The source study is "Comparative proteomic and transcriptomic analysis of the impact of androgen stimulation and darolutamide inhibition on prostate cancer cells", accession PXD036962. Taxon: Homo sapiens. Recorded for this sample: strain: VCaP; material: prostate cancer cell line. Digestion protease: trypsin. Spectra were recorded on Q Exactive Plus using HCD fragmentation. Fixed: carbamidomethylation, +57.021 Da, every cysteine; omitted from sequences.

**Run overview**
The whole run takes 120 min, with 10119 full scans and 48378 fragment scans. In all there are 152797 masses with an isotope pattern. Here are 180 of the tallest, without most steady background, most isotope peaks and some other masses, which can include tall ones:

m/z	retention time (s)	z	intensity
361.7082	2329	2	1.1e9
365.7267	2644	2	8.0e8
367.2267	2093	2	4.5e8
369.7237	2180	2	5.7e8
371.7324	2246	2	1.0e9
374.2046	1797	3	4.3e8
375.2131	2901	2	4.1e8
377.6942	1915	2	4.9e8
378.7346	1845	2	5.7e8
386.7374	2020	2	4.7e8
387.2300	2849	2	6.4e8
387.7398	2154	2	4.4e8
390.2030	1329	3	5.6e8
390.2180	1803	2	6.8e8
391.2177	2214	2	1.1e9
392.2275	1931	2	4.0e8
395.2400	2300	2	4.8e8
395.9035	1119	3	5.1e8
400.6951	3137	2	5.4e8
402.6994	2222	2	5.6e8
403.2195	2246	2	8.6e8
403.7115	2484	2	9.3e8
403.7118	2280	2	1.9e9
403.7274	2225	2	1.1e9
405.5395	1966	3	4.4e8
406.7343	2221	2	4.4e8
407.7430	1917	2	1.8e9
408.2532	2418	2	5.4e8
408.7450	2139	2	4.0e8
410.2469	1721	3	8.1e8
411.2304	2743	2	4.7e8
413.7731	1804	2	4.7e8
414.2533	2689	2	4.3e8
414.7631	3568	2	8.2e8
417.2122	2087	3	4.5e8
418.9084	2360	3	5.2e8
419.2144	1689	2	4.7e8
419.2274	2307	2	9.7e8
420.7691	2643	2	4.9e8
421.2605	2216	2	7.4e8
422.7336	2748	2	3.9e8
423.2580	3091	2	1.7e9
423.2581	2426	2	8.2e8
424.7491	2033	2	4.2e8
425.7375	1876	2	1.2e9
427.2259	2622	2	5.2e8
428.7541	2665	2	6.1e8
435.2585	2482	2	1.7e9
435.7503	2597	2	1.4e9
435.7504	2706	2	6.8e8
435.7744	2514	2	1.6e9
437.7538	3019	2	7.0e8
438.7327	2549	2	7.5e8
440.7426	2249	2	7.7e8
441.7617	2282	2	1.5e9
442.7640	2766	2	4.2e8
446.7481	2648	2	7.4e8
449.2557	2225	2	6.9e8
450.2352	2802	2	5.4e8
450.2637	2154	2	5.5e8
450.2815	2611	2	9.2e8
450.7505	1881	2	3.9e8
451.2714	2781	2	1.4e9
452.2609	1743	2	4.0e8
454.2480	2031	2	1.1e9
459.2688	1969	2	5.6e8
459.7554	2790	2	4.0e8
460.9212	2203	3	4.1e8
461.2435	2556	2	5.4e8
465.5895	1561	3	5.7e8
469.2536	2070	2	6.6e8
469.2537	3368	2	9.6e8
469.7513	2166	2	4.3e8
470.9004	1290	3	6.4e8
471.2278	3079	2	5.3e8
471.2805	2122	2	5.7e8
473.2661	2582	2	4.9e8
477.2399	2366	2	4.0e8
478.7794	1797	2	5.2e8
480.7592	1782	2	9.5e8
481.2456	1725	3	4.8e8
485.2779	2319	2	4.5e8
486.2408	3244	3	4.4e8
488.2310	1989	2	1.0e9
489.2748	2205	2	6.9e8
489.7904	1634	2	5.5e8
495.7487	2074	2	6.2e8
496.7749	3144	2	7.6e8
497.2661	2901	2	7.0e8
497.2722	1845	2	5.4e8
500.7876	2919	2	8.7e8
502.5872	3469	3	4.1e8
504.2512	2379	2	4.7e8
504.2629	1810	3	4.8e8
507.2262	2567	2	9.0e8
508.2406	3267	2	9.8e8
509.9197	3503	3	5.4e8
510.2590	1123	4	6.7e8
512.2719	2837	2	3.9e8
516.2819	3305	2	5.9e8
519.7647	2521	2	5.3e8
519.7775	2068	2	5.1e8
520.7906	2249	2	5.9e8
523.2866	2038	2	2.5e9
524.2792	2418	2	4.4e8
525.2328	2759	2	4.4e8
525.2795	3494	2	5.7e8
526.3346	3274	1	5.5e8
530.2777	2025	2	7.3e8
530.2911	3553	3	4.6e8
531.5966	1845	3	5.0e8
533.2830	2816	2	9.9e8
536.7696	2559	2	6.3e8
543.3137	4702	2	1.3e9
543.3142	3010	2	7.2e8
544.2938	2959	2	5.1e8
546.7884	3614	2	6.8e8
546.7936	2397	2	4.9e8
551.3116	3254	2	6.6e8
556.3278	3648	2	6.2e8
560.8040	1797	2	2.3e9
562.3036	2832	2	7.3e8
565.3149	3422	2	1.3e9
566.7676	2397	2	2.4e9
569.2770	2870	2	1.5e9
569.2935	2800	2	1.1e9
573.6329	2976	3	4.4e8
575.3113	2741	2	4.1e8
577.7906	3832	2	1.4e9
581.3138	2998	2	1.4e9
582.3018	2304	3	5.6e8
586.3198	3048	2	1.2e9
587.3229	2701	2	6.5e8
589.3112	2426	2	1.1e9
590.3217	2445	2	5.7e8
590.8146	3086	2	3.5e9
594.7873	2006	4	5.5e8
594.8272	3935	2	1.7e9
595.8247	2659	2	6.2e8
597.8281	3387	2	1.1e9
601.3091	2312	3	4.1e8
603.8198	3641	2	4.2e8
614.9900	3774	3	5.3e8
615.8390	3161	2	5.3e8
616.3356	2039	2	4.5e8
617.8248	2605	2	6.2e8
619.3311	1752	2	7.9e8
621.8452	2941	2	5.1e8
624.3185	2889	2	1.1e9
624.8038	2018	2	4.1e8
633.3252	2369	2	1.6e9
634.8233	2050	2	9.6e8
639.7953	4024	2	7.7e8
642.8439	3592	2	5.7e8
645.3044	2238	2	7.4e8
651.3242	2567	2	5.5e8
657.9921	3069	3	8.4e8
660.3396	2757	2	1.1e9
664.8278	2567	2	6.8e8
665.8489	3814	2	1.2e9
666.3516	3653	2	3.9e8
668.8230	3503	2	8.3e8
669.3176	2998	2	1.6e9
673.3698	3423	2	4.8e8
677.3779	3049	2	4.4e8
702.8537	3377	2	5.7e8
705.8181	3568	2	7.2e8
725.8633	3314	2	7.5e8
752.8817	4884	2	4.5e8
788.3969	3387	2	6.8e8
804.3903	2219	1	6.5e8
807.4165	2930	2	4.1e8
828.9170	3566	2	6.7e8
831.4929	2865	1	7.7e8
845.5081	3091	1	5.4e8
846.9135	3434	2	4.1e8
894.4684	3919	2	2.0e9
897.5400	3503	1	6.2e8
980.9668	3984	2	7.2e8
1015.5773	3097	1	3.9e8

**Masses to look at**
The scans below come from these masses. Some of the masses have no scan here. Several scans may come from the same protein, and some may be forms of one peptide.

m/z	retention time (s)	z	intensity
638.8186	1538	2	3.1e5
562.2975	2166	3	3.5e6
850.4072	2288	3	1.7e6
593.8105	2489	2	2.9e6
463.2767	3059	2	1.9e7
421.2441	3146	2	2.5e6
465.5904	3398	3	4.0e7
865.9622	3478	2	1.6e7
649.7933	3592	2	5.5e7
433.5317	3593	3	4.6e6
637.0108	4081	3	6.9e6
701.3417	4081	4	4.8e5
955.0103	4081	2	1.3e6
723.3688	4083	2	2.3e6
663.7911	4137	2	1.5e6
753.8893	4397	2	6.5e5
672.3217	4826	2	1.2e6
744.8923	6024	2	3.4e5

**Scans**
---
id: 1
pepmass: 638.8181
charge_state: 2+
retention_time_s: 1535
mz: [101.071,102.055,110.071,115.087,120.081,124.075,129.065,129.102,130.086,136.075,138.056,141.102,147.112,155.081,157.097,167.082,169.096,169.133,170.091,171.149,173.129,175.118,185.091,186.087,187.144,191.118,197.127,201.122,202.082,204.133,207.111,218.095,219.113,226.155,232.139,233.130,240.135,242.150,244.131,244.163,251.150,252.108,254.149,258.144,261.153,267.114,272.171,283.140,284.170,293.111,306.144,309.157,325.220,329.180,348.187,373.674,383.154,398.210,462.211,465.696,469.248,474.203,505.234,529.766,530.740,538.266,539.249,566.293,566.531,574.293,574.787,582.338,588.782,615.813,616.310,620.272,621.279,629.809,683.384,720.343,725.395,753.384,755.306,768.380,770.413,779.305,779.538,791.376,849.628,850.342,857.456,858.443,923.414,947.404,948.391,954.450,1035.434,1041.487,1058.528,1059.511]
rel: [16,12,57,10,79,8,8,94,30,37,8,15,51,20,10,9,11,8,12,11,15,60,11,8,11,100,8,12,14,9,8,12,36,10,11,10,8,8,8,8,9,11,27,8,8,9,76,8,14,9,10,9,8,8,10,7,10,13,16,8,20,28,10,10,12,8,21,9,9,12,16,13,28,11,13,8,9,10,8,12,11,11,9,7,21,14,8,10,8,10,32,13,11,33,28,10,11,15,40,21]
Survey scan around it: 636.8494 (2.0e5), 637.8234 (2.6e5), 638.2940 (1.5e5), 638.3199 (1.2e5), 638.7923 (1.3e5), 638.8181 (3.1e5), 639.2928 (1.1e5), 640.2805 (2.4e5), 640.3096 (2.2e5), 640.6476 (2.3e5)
Proposed peptides:
1. AFSNSSTLANHK, 99%
Peak labels:
  191.118 a2+
  129.102 y1-H2O+
  120.081 Imm-F
  110.071 Imm-H
  147.112 y1+
  1058.528 y10+
  219.113 b2+
  857.456 y8+
  130.086 y1-NH3+
  770.413 y7+
  469.248 y4+
  1041.487 y10-NH3+
  284.170 y2+
  582.338 y5+
  398.210 y3+
  753.384 y7-NH3+
  629.809 parent-H2O++
  954.450 y9-NH3+
  306.144 b3+
  529.766 y10++
  683.384 y6+

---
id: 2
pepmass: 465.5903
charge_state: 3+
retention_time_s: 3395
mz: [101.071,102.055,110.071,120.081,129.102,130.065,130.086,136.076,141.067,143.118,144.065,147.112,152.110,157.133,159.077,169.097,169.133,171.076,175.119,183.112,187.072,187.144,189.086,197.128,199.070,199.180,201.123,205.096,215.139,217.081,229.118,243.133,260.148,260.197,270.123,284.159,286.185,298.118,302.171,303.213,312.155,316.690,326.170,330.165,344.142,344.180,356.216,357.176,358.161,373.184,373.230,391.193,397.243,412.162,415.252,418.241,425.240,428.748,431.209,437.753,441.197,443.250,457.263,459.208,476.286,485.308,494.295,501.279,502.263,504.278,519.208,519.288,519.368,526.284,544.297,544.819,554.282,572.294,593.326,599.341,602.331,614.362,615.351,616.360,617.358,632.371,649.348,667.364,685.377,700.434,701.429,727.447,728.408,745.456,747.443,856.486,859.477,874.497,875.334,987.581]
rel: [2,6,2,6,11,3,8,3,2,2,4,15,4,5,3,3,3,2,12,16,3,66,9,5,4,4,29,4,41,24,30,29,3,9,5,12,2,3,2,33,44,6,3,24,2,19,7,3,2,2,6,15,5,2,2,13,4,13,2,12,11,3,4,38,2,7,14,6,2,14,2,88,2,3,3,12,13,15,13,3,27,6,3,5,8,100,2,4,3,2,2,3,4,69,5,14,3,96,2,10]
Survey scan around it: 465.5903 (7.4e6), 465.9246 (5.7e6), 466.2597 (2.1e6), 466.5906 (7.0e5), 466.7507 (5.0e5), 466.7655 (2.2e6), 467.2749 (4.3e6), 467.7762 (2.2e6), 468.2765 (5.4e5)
Proposed peptides: no peptide assigned

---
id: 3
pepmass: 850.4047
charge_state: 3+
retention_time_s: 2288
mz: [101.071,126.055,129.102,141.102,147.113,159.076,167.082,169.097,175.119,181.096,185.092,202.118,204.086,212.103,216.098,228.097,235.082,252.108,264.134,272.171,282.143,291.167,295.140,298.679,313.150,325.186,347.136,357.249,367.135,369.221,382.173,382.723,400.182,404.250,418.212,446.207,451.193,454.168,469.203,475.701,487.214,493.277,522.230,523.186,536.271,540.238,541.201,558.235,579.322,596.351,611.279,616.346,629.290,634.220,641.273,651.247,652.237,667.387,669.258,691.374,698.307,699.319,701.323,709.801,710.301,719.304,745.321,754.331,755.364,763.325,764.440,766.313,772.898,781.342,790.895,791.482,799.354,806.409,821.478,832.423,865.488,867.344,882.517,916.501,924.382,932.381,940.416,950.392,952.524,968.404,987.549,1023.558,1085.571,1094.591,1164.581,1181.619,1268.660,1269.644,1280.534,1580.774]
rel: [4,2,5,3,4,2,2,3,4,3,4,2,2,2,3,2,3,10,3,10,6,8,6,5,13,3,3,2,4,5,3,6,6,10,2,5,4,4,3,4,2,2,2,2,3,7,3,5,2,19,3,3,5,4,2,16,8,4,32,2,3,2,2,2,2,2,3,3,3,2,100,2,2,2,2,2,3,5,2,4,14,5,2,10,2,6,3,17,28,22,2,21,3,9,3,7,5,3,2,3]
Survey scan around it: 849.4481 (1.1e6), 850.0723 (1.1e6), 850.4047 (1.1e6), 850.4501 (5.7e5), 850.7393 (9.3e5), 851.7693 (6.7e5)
Proposed peptides: no reliable match

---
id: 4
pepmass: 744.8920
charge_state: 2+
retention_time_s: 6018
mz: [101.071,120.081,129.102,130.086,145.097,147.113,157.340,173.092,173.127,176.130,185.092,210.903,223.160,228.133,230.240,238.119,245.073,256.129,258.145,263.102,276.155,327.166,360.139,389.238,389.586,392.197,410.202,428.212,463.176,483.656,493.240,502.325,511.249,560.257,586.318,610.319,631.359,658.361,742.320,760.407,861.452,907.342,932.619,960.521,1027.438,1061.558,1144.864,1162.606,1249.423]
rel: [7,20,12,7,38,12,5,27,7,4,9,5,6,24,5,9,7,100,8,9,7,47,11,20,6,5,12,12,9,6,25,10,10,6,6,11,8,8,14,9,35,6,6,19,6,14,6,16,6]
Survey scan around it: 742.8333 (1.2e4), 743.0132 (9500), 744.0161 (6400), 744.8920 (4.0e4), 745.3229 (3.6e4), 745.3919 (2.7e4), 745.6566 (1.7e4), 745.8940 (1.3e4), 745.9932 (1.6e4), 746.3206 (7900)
Proposed peptides:
1. [Formyl]-NLATTVTEEILEK, 90%
Peak labels:
  256.129 b2+
  327.166 b3+
  145.097 internal AT-CO
  861.452 y7+
  173.092 internal AT
  228.133 a2+
  389.238 y3+
  960.521 y8+
  1162.606 y10+
  1061.558 y9+
  129.102 y1-H2O+
  410.202 b4-H2O+
  147.113 y1+
  428.212 b4+
  610.319 b6-H2O+
  360.139 internal TEE
  502.325 y4+
  511.249 b5-H2O+
  760.407 y6+
  238.119 b2-H2O+
  631.359 y5+
  258.145 y2-H2O+
  276.155 y2+
  130.086 y1-NH3+

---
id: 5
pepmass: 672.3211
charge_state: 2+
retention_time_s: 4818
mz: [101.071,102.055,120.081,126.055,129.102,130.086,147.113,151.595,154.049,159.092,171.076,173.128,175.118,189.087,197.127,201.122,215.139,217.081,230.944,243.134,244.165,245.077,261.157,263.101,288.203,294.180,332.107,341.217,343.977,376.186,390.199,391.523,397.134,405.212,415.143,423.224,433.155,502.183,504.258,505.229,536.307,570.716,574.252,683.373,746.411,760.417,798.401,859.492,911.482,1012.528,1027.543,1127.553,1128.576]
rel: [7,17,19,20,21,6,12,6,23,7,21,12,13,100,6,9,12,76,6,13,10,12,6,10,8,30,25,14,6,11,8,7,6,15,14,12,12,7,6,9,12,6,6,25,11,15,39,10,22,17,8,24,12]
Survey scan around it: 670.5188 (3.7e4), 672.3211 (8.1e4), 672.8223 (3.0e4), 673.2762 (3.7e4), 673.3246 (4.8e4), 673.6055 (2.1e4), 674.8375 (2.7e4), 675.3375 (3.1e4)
Proposed peptides:
1. SEDTIDFLEFK, 99%
Peak labels:
  189.087 a2+
  217.081 b2+
  798.401 y6+
  294.180 y2+
  683.373 y5+
  332.107 b3+
  1127.553 y9+
  911.482 y7+
  129.102 y1-H2O+
  120.081 Imm-F
  102.055 Imm-E
  1012.528 y8+
  405.212 y3-H2O+
  415.143 b4-H2O+
  243.134 internal LE
  423.224 y3+
  536.307 y4+
  147.113 y1+
  245.077 internal ED
  215.139 internal TI
  433.155 b4+
  376.186 internal IDF
  263.101 internal DF
  505.229 internal DFLE
  390.199 internal FLE
  261.157 internal FL
  197.127 internal TI-H2O
  130.086 y1-NH3+

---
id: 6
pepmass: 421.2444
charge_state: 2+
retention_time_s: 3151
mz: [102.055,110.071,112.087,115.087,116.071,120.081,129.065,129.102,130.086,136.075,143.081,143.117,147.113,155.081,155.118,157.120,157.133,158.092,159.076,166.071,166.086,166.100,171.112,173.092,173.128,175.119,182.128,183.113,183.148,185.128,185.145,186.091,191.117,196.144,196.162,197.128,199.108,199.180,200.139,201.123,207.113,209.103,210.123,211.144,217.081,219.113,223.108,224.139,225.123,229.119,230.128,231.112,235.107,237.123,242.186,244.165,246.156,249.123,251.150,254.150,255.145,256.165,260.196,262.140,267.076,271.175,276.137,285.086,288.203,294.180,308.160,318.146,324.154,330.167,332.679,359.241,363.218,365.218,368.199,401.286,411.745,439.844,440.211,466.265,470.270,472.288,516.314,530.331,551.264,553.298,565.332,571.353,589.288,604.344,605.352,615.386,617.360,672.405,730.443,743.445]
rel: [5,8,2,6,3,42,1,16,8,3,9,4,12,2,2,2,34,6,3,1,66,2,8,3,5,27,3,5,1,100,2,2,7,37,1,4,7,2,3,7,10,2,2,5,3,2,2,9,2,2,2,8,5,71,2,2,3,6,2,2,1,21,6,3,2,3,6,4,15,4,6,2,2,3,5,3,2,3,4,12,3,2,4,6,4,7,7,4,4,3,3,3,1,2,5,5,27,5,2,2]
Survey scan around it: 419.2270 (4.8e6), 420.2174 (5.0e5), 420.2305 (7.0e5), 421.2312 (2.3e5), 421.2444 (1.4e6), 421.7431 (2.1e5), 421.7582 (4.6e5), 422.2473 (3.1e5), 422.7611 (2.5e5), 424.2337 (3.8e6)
Proposed peptides:
1. [Gln->pyro-Glu]-QLSELLR, 85%
Peak labels:
  175.119 y1+
  617.360 y5+
  288.203 y2+
  401.286 y3+
  207.113 b2-H2O+
  158.092 y1-NH3+
  102.055 Imm-E
  530.331 y4+
  197.128 a2+
  271.175 y2-NH3+
  112.087 Imm-R-NH3
  730.443 y6+
  225.123 b2+

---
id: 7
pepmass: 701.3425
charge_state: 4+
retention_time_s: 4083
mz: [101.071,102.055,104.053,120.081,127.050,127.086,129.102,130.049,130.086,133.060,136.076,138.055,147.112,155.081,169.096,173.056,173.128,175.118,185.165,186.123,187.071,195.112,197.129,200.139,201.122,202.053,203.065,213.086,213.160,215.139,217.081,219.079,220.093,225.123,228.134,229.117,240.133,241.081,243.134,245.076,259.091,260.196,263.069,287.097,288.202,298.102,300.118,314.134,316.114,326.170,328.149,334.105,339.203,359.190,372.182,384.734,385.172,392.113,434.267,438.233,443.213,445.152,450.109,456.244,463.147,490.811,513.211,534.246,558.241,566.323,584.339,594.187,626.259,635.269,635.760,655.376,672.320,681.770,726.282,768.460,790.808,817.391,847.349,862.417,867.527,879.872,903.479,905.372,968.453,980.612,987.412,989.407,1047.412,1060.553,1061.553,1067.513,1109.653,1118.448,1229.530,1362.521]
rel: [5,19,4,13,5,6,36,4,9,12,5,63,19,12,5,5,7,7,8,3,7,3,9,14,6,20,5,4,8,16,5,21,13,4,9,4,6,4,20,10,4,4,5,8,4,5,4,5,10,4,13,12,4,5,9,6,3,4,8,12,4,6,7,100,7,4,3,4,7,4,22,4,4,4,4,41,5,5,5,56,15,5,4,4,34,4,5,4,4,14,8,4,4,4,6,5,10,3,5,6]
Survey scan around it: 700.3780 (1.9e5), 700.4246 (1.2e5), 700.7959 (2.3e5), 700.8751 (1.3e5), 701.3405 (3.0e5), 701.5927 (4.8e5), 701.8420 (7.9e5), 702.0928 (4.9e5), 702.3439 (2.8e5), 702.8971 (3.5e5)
Proposed peptides:
1. AM[Oxidation]DEMN[Deamidated]GKEIEGEEIEIVLAKPPDK, 85%
Peak labels:
  456.244 y4+
  768.460 y7+
  655.376 y6+
  129.102 y1-H2O+
  867.527 y8+
  584.339 y5+
  219.079 b2+
  243.134 internal EI
  102.055 Imm-E
  147.112 y1+
  215.139 internal EI-CO
  790.808 b14++
  200.139 internal AK
  980.612 y9+
  334.105 b3+
  438.233 y4-H2O+
  155.081 b2-CH4SO+
  1109.653 y10+
  245.076 internal DE
  316.114 internal EGE
  130.086 y1-NH3+
  213.160 internal IV
  185.165 internal IV-CO
  434.267 y8++
  187.071 internal EG
  463.147 b4+
  384.734 y7++
  445.152 internal EGEE
  359.190 y3+
  217.081 internal DE-CO
  263.069 internal M[Oxidation]D
  726.282 b13++
  298.102 internal EGE-H2O
  173.056 internal N[Deamidated]G
  104.053 Imm-M
  847.349 b15++
  490.811 y9++
  594.187 b5+
  225.123 internal EI-H2O
  259.091 internal EE
  392.113 internal M[Oxidation]DE
  213.086 internal PD
  566.323 y5-H2O+
  241.081 internal EE-H2O
  186.123 internal GK
  195.112 internal PP
  1118.448 b10-H2O+

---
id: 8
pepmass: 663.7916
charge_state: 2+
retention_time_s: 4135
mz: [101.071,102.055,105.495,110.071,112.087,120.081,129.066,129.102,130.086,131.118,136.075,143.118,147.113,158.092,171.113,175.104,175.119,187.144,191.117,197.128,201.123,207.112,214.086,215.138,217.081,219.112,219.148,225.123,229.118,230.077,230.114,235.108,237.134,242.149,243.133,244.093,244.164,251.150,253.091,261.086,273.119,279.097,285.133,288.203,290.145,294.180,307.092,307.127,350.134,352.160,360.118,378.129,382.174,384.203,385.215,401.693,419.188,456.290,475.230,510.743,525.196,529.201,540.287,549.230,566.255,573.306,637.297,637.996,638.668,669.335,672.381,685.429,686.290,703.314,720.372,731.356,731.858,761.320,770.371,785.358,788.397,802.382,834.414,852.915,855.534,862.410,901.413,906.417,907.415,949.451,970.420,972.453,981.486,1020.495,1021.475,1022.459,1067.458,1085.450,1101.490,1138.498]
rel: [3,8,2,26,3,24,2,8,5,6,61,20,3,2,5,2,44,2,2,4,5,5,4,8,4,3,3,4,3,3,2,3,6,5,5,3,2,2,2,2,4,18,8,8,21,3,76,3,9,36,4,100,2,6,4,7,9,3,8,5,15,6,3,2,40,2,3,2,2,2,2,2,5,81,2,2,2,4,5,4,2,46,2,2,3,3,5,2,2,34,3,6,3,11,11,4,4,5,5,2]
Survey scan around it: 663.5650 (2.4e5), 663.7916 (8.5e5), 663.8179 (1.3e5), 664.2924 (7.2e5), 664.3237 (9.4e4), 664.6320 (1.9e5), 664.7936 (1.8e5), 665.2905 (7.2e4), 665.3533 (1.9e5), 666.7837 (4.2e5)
Proposed peptides:
1. [Formyl]-DYAFVHFEDR, 85%
Peak labels:
  378.129 b3+
  703.314 y5+
  307.092 b2+
  136.075 Imm-Y
  802.382 y6+
  175.119 y1+
  566.255 y4+
  352.160 y5++
  949.451 y7+
  110.071 Imm-H
  120.081 Imm-F
  290.145 y2+
  279.097 a2+
  525.196 b4+
  1020.495 y8+
  419.188 y3+
  350.134 a3+
  102.055 Imm-E
  285.133 internal HF
  475.230 y7++
  401.693 y6++
  237.134 internal VH
  384.203 internal FVH
  529.201 internal HFED
  510.743 y8++
  686.290 y5-NH3+
  207.112 internal YA-CO
  761.320 b6+
  273.119 y2-NH3+
  360.118 b3-H2O+
  785.358 y6-NH3+
  112.087 Imm-R-NH3
  219.112 internal AF
  235.108 internal YA
  191.117 internal AF-CO
  382.174 internal YAF
  158.092 y1-NH3+
  549.230 y4-NH3+

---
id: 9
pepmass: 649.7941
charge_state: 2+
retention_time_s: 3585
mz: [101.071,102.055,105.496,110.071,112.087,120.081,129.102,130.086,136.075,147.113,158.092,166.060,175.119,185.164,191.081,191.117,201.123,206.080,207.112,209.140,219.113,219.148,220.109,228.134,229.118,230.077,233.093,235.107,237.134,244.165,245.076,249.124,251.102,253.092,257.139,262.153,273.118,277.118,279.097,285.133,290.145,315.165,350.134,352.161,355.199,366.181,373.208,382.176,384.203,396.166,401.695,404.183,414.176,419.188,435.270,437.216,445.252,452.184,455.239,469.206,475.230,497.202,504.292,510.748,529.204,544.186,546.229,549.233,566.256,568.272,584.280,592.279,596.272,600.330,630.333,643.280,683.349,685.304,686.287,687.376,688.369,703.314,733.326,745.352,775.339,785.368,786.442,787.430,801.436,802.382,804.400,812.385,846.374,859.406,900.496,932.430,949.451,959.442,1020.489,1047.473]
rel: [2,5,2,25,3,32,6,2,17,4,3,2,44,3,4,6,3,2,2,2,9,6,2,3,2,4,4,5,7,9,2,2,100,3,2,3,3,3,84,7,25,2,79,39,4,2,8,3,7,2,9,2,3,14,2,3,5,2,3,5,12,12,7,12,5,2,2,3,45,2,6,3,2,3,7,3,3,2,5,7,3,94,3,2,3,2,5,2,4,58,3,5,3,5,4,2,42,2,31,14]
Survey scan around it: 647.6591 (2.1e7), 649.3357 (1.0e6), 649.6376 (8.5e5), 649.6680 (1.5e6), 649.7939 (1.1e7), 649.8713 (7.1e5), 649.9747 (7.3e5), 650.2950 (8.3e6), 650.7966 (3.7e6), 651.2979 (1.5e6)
Relative to scan 8, the neutral mass is about 28.00 Da lighter. The peaks in common include that scan's y5+, y5++, y6+, y6++, y7+, y7++, y8+ and y8++. Shifted by that mass: that scan's b2+ to 279.097, b3+ to 350.134, b4+ to 497.202, b6+ to 733.326.
Proposed peptides:
1. DYAFVHFEDR, 99%
Peak labels:
  251.102 a2+
  703.314 y5+
  279.097 b2+
  350.134 b3+
  802.382 y6+
  566.256 y4+
  175.119 y1+
  949.451 y7+
  352.161 y5++
  120.081 Imm-F
  1020.489 y8+
  290.145 y2+
  110.071 Imm-H
  136.075 Imm-Y
  419.188 y3+
  475.230 y7++
  510.748 y8++
  497.202 b4+
  401.695 y6++
  219.113 internal AF
  285.133 internal HF
  384.203 internal FVH
  237.134 internal VH
  191.117 internal AF-CO
  102.055 Imm-E
  686.287 y5-NH3+
  469.206 a4+
  235.107 internal YA
  529.204 internal HFED
  592.279 y9++
  382.176 internal YAF
  158.092 y1-NH3+
  455.239 internal AFVH
  277.118 internal FE
  112.087 Imm-R-NH3
  273.118 y2-NH3+
  414.176 internal HFE
  549.233 y4-NH3+
  733.326 b6+
  207.112 internal YA-CO
  396.166 internal HFE-H2O
  257.139 internal HF-CO
  596.272 b5+
  685.304 y5-H2O+
  209.140 internal VH-CO
  568.272 a5+
  932.430 y7-NH3+
  245.076 internal ED
  249.124 internal FE-CO

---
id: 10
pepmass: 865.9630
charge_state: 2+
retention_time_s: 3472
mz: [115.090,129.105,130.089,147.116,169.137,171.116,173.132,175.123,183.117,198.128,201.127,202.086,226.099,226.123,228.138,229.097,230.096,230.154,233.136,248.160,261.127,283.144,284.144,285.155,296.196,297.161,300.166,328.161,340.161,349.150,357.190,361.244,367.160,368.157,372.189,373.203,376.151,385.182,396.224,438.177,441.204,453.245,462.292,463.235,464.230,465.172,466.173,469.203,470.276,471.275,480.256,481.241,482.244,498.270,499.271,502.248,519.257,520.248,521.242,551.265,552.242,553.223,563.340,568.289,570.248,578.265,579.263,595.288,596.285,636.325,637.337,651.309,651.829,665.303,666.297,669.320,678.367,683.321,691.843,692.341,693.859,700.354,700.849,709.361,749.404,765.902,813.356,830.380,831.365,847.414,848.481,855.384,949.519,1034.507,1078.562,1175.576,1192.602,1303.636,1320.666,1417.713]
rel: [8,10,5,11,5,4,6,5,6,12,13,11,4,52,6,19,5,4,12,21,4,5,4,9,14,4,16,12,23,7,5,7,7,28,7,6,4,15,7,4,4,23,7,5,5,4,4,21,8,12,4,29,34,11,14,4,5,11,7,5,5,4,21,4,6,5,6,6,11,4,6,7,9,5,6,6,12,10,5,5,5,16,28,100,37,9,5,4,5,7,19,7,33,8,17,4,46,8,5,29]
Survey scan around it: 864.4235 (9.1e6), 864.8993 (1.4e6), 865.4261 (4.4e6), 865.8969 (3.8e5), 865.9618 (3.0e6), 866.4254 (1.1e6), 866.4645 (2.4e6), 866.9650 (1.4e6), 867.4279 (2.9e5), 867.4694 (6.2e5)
Proposed peptides:
1. LSLPQNETVADTTLTK, 99%
Peak labels:
  709.361 y13++
  1192.602 y11+
  749.404 y7+
  949.519 y9+
  1417.713 y13+
  700.849 y13-NH3++
  340.161 internal PQN
  453.245 internal LPQN
  563.340 y5+
  469.203 internal PQNE
  248.160 y2+
  1078.562 y10+
  700.354 y13-H2O++
  296.196 b3-H2O+
  678.367 y6+
  765.902 y14++
  651.829 y12-H2O++
  1303.636 y12-NH3+
  462.292 y4+
  361.244 y3+
  570.248 internal PQNET
  669.320 internal PQNETV
  1320.666 y12+
  1175.576 y11-NH3+

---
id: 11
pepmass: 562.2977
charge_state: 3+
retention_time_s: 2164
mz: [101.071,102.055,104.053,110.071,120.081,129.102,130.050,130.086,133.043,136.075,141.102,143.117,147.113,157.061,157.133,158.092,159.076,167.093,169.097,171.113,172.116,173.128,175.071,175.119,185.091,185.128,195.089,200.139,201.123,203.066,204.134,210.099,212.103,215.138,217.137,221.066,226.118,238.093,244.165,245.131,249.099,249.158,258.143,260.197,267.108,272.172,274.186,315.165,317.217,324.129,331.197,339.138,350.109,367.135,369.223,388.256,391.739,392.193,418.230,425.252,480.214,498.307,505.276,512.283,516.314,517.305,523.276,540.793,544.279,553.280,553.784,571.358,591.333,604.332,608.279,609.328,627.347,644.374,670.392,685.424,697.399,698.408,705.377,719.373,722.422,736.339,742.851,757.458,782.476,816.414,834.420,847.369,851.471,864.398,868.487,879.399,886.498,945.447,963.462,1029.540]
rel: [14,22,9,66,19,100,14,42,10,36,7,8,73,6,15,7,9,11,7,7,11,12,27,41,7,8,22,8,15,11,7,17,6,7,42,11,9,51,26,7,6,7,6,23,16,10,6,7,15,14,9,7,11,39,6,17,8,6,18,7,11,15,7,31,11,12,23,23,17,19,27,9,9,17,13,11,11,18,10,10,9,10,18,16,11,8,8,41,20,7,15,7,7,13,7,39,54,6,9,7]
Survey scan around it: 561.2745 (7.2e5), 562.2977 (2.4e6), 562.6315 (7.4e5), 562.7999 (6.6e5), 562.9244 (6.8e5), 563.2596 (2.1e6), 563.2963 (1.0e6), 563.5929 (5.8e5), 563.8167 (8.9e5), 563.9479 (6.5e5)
Proposed peptides:
1. KAPAGPSLEETSVSSPK, 99%
Peak labels:
  129.102 y1-H2O+
  147.113 y1+
  130.086 y1-NH3+
  244.165 y2+
  102.055 Imm-E
  705.377 y7+
  418.230 y4+
  604.332 y6+
  834.420 y8+
  517.305 y5+
  722.422 b8+
  609.328 b7+
  963.462 y9+
  331.197 y3+
  591.333 b7-H2O+
  200.139 b2+
  425.252 b5+
  851.471 b9+
  505.276 b6-NH3+
  816.414 y8-H2O+
  945.447 y9-H2O+

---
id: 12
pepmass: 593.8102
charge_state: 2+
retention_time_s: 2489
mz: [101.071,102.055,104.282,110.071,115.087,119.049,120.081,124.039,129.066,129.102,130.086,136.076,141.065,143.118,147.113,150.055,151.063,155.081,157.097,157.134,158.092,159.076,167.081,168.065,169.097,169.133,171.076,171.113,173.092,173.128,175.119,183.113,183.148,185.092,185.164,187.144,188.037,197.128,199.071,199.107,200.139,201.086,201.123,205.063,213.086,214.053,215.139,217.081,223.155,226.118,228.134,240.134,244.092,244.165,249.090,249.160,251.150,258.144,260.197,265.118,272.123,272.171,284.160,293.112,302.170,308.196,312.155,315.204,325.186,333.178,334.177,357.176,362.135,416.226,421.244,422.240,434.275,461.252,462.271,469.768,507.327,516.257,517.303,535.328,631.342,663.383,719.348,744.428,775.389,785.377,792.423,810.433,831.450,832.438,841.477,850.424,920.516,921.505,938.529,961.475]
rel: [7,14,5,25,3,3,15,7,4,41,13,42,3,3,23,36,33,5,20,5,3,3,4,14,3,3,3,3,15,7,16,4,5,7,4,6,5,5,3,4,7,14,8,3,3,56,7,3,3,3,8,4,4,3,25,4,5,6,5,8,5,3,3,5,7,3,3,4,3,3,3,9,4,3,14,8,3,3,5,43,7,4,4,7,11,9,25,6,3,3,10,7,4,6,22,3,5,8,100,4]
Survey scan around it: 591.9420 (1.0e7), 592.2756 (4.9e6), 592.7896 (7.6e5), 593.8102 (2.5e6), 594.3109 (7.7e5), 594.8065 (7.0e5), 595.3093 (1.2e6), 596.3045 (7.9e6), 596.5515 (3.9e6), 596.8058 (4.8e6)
Proposed peptides:
1. TM[Oxidation]PPINLQEK, 99%
Peak labels:
  938.529 y8+
  469.768 y8++
  129.102 y1-H2O+
  249.090 b2+
  147.113 y1+
  841.477 y7+
  421.244 y7++
  102.055 Imm-E
  130.086 y1-NH3+
  631.342 y5+
  663.383 internal PPINLQ
  921.505 y8-NH3+
  422.240 internal PPIN
  101.071 Imm-Q
  185.092 b2-CH4SO+
  258.144 y2-H2O+
  744.428 y6+
  920.516 y8-H2O+
  308.196 internal PPI
  325.186 internal PIN
  461.252 y8-NH3++

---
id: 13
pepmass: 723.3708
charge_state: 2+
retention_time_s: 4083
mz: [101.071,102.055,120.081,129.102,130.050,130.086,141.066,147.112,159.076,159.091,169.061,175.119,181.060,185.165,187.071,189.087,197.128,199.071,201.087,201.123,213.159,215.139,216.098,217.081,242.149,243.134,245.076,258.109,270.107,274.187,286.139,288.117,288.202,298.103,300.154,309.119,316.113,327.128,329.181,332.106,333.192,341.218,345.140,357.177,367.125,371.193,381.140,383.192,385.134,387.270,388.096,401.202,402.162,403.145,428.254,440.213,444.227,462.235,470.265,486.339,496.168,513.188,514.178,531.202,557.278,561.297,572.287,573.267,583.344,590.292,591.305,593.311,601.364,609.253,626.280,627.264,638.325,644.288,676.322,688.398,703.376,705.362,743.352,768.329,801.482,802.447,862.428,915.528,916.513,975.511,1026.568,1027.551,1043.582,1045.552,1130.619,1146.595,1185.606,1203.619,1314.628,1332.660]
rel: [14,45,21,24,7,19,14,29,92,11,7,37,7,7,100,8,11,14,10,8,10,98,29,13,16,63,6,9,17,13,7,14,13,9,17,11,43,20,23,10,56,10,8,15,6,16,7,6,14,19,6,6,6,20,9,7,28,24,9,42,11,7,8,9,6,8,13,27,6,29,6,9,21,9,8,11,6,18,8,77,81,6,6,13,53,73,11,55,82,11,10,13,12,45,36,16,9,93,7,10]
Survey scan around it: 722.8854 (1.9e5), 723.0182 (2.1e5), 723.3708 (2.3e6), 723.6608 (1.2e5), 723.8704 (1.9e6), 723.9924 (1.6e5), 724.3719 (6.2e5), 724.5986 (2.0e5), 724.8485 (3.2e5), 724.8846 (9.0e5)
Proposed peptides:
1. DAESQLVLQEWK, 99%
Peak labels:
  187.071 b2+
  159.076 a2+
  703.376 y5+
  802.447 y6+
  333.192 y2+
  915.528 y7+
  102.055 Imm-E
  316.113 b3+
  1130.619 y9+
  147.112 y1+
  216.098 internal SQ
  590.292 y4+
  444.227 y3-H2O+
  573.267 y4-NH3+
  129.102 y1-H2O+
  462.235 y3+
  329.181 internal SQL
  403.145 b4+
  327.128 internal ESQ-H2O
  130.086 y1-NH3+
  644.288 b6+
  242.149 internal QL
  371.193 internal LQE
  385.134 b4-H2O+
  288.117 a3+
  101.071 Imm-Q
  199.071 internal ES-H2O
  572.287 y4-H2O+
  217.081 internal ES
  1043.582 y8+
  627.264 b6-NH3+
  159.091 Imm-W
  341.218 internal QLV
  1026.568 y8-NH3+
  201.087 internal AE
  213.159 internal LV
  298.103 b3-H2O+
  258.109 internal QE
  531.202 b5+
  514.178 b5-NH3+
  345.140 internal ESQ
  189.087 internal ES-CO
  626.280 b6-H2O+
  169.061 b2-H2O+
  185.165 internal LV-CO
  513.188 b5-H2O+
  743.352 b7+
Likely co-fragmented peptide: LEGTEDLSDVLVR/2 at m/z 723.38, with y1+ 175.119, b2+ 243.134, y2+ 274.187, b3+ 300.154, y3+ 387.270, b4+ 401.202, y4+ 486.339, y5+ 601.364, y6+ 688.398, y7+ 801.482, y8+ 916.513, y9+ 1045.552, y10+ 1146.595, y11+ 1203.619, y12+ 1332.660

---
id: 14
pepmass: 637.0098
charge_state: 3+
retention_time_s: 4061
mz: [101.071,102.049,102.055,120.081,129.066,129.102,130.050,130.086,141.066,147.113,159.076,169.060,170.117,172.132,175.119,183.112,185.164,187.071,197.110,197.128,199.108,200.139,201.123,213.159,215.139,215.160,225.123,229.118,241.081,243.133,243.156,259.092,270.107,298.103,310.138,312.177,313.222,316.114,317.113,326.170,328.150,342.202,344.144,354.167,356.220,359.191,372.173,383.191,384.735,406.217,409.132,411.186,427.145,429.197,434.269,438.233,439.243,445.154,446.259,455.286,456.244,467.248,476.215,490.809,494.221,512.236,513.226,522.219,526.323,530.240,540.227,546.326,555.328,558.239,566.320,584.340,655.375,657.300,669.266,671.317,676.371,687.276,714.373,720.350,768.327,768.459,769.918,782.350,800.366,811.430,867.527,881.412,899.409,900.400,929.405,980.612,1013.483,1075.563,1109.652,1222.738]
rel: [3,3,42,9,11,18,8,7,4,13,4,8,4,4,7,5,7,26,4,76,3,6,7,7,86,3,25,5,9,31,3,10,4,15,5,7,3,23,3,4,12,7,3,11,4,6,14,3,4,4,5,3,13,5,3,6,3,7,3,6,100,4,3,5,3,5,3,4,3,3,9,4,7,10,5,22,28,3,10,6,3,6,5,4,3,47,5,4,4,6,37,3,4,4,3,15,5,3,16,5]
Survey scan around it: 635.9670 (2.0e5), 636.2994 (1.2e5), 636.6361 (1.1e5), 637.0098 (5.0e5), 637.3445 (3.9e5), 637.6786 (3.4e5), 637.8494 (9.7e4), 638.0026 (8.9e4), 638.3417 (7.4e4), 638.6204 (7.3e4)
Relative to scan 7, this peptide measures about 893.33 Da lighter. Shared peaks include that scan's y6+, y7+, y7++, y8+, y8++, y9+, y9++ and y10+.
Proposed peptides:
1. EIEGEEIEIVLAKPPDK, 99%
Peak labels:
  456.244 y4+
  215.139 a2+
  768.459 y7+
  102.055 a1+
  867.527 y8+
  243.133 b2+
  655.375 y6+
  187.071 internal EG
  225.123 b2-H2O+
  316.114 internal EGE
  584.340 y5+
  129.102 y1-H2O+
  1109.652 y10+
  298.103 internal EGE-H2O
  980.612 y9+
  372.173 b3+
  147.113 y1+
  354.167 b3-H2O+
  669.266 b6-H2O+
  259.092 internal EE
  558.239 b5+
  241.081 internal EE-H2O
  540.227 b5-H2O+
  169.060 internal EG-H2O
  342.202 internal EIV
  213.159 internal IV
  185.164 internal IV-CO
  130.086 y1-NH3+
  445.154 internal EGEE
  555.328 y10++
  200.139 internal AK
  359.191 y3+
  438.233 y4-H2O+
  455.286 internal IEIV
  687.276 b6+
  310.138 internal PPD
  1222.738 y11+
  490.809 y9++
  429.197 b4+
  356.220 internal IEI
  782.350 b7-H2O+
  800.366 b7+
  159.076 internal EG-CO
  546.326 y10-H2O++
  384.735 y7++
  530.240 a5+
  434.269 y8++
  411.186 b4-H2O+
  929.405 b8+
  313.222 internal LAK

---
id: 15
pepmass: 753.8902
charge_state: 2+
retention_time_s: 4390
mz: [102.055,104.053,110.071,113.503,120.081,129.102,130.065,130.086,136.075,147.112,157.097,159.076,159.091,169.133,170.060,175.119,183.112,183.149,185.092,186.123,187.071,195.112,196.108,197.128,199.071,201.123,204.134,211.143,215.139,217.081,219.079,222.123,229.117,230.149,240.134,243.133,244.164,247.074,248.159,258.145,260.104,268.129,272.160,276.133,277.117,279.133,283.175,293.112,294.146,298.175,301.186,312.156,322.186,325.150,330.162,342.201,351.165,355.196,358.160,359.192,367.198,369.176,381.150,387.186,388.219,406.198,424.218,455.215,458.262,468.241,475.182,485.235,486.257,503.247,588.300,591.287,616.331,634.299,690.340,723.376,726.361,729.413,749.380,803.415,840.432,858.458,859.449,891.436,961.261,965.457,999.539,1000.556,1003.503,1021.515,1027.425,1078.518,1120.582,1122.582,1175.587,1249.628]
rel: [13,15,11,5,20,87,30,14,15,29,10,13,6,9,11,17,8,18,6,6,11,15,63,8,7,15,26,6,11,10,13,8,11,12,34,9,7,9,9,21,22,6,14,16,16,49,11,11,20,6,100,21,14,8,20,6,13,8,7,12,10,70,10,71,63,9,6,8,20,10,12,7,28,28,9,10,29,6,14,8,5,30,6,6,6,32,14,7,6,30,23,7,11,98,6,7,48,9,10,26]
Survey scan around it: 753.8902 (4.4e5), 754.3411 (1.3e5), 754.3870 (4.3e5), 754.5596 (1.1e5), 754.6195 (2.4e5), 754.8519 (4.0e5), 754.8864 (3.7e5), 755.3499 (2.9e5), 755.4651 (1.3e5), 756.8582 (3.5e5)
Proposed peptides:
1. [Formyl]-TKEVYELLDSPGK, 85%
2. TK[Formyl]EVYELLDSPGK, 5%
Same sequence; the site is what is uncertain.
Peak labels (best match):
  301.186 y3+
  1021.515 y9+
  129.102 y1-H2O+
  387.186 b3+
  369.176 b3-H2O+
  388.219 y4+
  1120.582 y10+
  240.134 b2-H2O+
  858.458 y8+
  729.413 y7+
  147.112 y1+
  616.331 y6+
  503.247 y5+
  486.257 b4+
  1249.628 y11+
  204.134 y2+
  258.145 b2+
  458.262 a4+
  201.123 internal EV-CO
  136.075 Imm-Y
  130.086 y1-NH3+
  102.055 a1+
  230.149 a2+
  359.192 a3+
  229.117 internal EV
  293.112 internal YE
  215.139 internal EL-CO
  283.175 y3-H2O+
  1003.503 y9-H2O+
  468.241 b4-H2O+
  157.097 internal SP-CO
  243.133 internal EL
  406.198 internal YEL
  485.235 y5-H2O+
  891.436 b7+
  185.092 internal SP
  186.123 y2-H2O+
  342.201 internal LLD
  840.432 y8-H2O+

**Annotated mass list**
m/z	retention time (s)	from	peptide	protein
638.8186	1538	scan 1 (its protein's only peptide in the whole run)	AFSNSSTLANHK	ZNF91 (rests on one peptide)
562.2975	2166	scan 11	KAPAGPSLEETSVSSPK	HEATR6
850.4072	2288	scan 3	not assigned	-
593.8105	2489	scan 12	TM[Oxidation]PPINLQEK	EDC4
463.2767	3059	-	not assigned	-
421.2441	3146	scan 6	[Gln->pyro-Glu]-QLSELLR	EP300 (or a close relative)
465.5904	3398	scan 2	not assigned	-
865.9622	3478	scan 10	LSLPQNETVADTTLTK	EML4
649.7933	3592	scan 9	DYAFVHFEDR	HNRNPR
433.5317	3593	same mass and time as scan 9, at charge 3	DYAFVHFEDR	HNRNPR
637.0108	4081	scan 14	EIEGEEIEIVLAKPPDK	HNRNPR
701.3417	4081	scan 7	AM[Oxidation]DEMN[Deamidated]GKEIEGEEIEIVLAKPPDK	HNRNPR
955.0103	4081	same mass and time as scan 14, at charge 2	EIEGEEIEIVLAKPPDK	HNRNPR
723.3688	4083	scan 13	DAESQLVLQEWK	NT5DC3
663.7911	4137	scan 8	[Formyl]-DYAFVHFEDR	HNRNPR
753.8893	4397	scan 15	[Formyl]-TKEVYELLDSPGK (site uncertain)	PAICS
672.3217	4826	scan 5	SEDTIDFLEFK	HEATR6
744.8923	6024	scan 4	[Formyl]-NLATTVTEEILEK	HNRNPR

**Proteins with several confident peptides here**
- Scans 4, 7, 8, 9 and 14: 4 peptides of Heterogeneous nuclear ribonucleoprotein R (HNRNPR, O43390). These scans cover residues 347-359, 375-384 and 390-414 of its 633 residues.
- Scans 5 and 11: 2 peptides of HEAT repeat-containing protein 6 (HEATR6, Q6AI08). These scans cover residues 629-645 and 1053-1063 of its 1181 residues.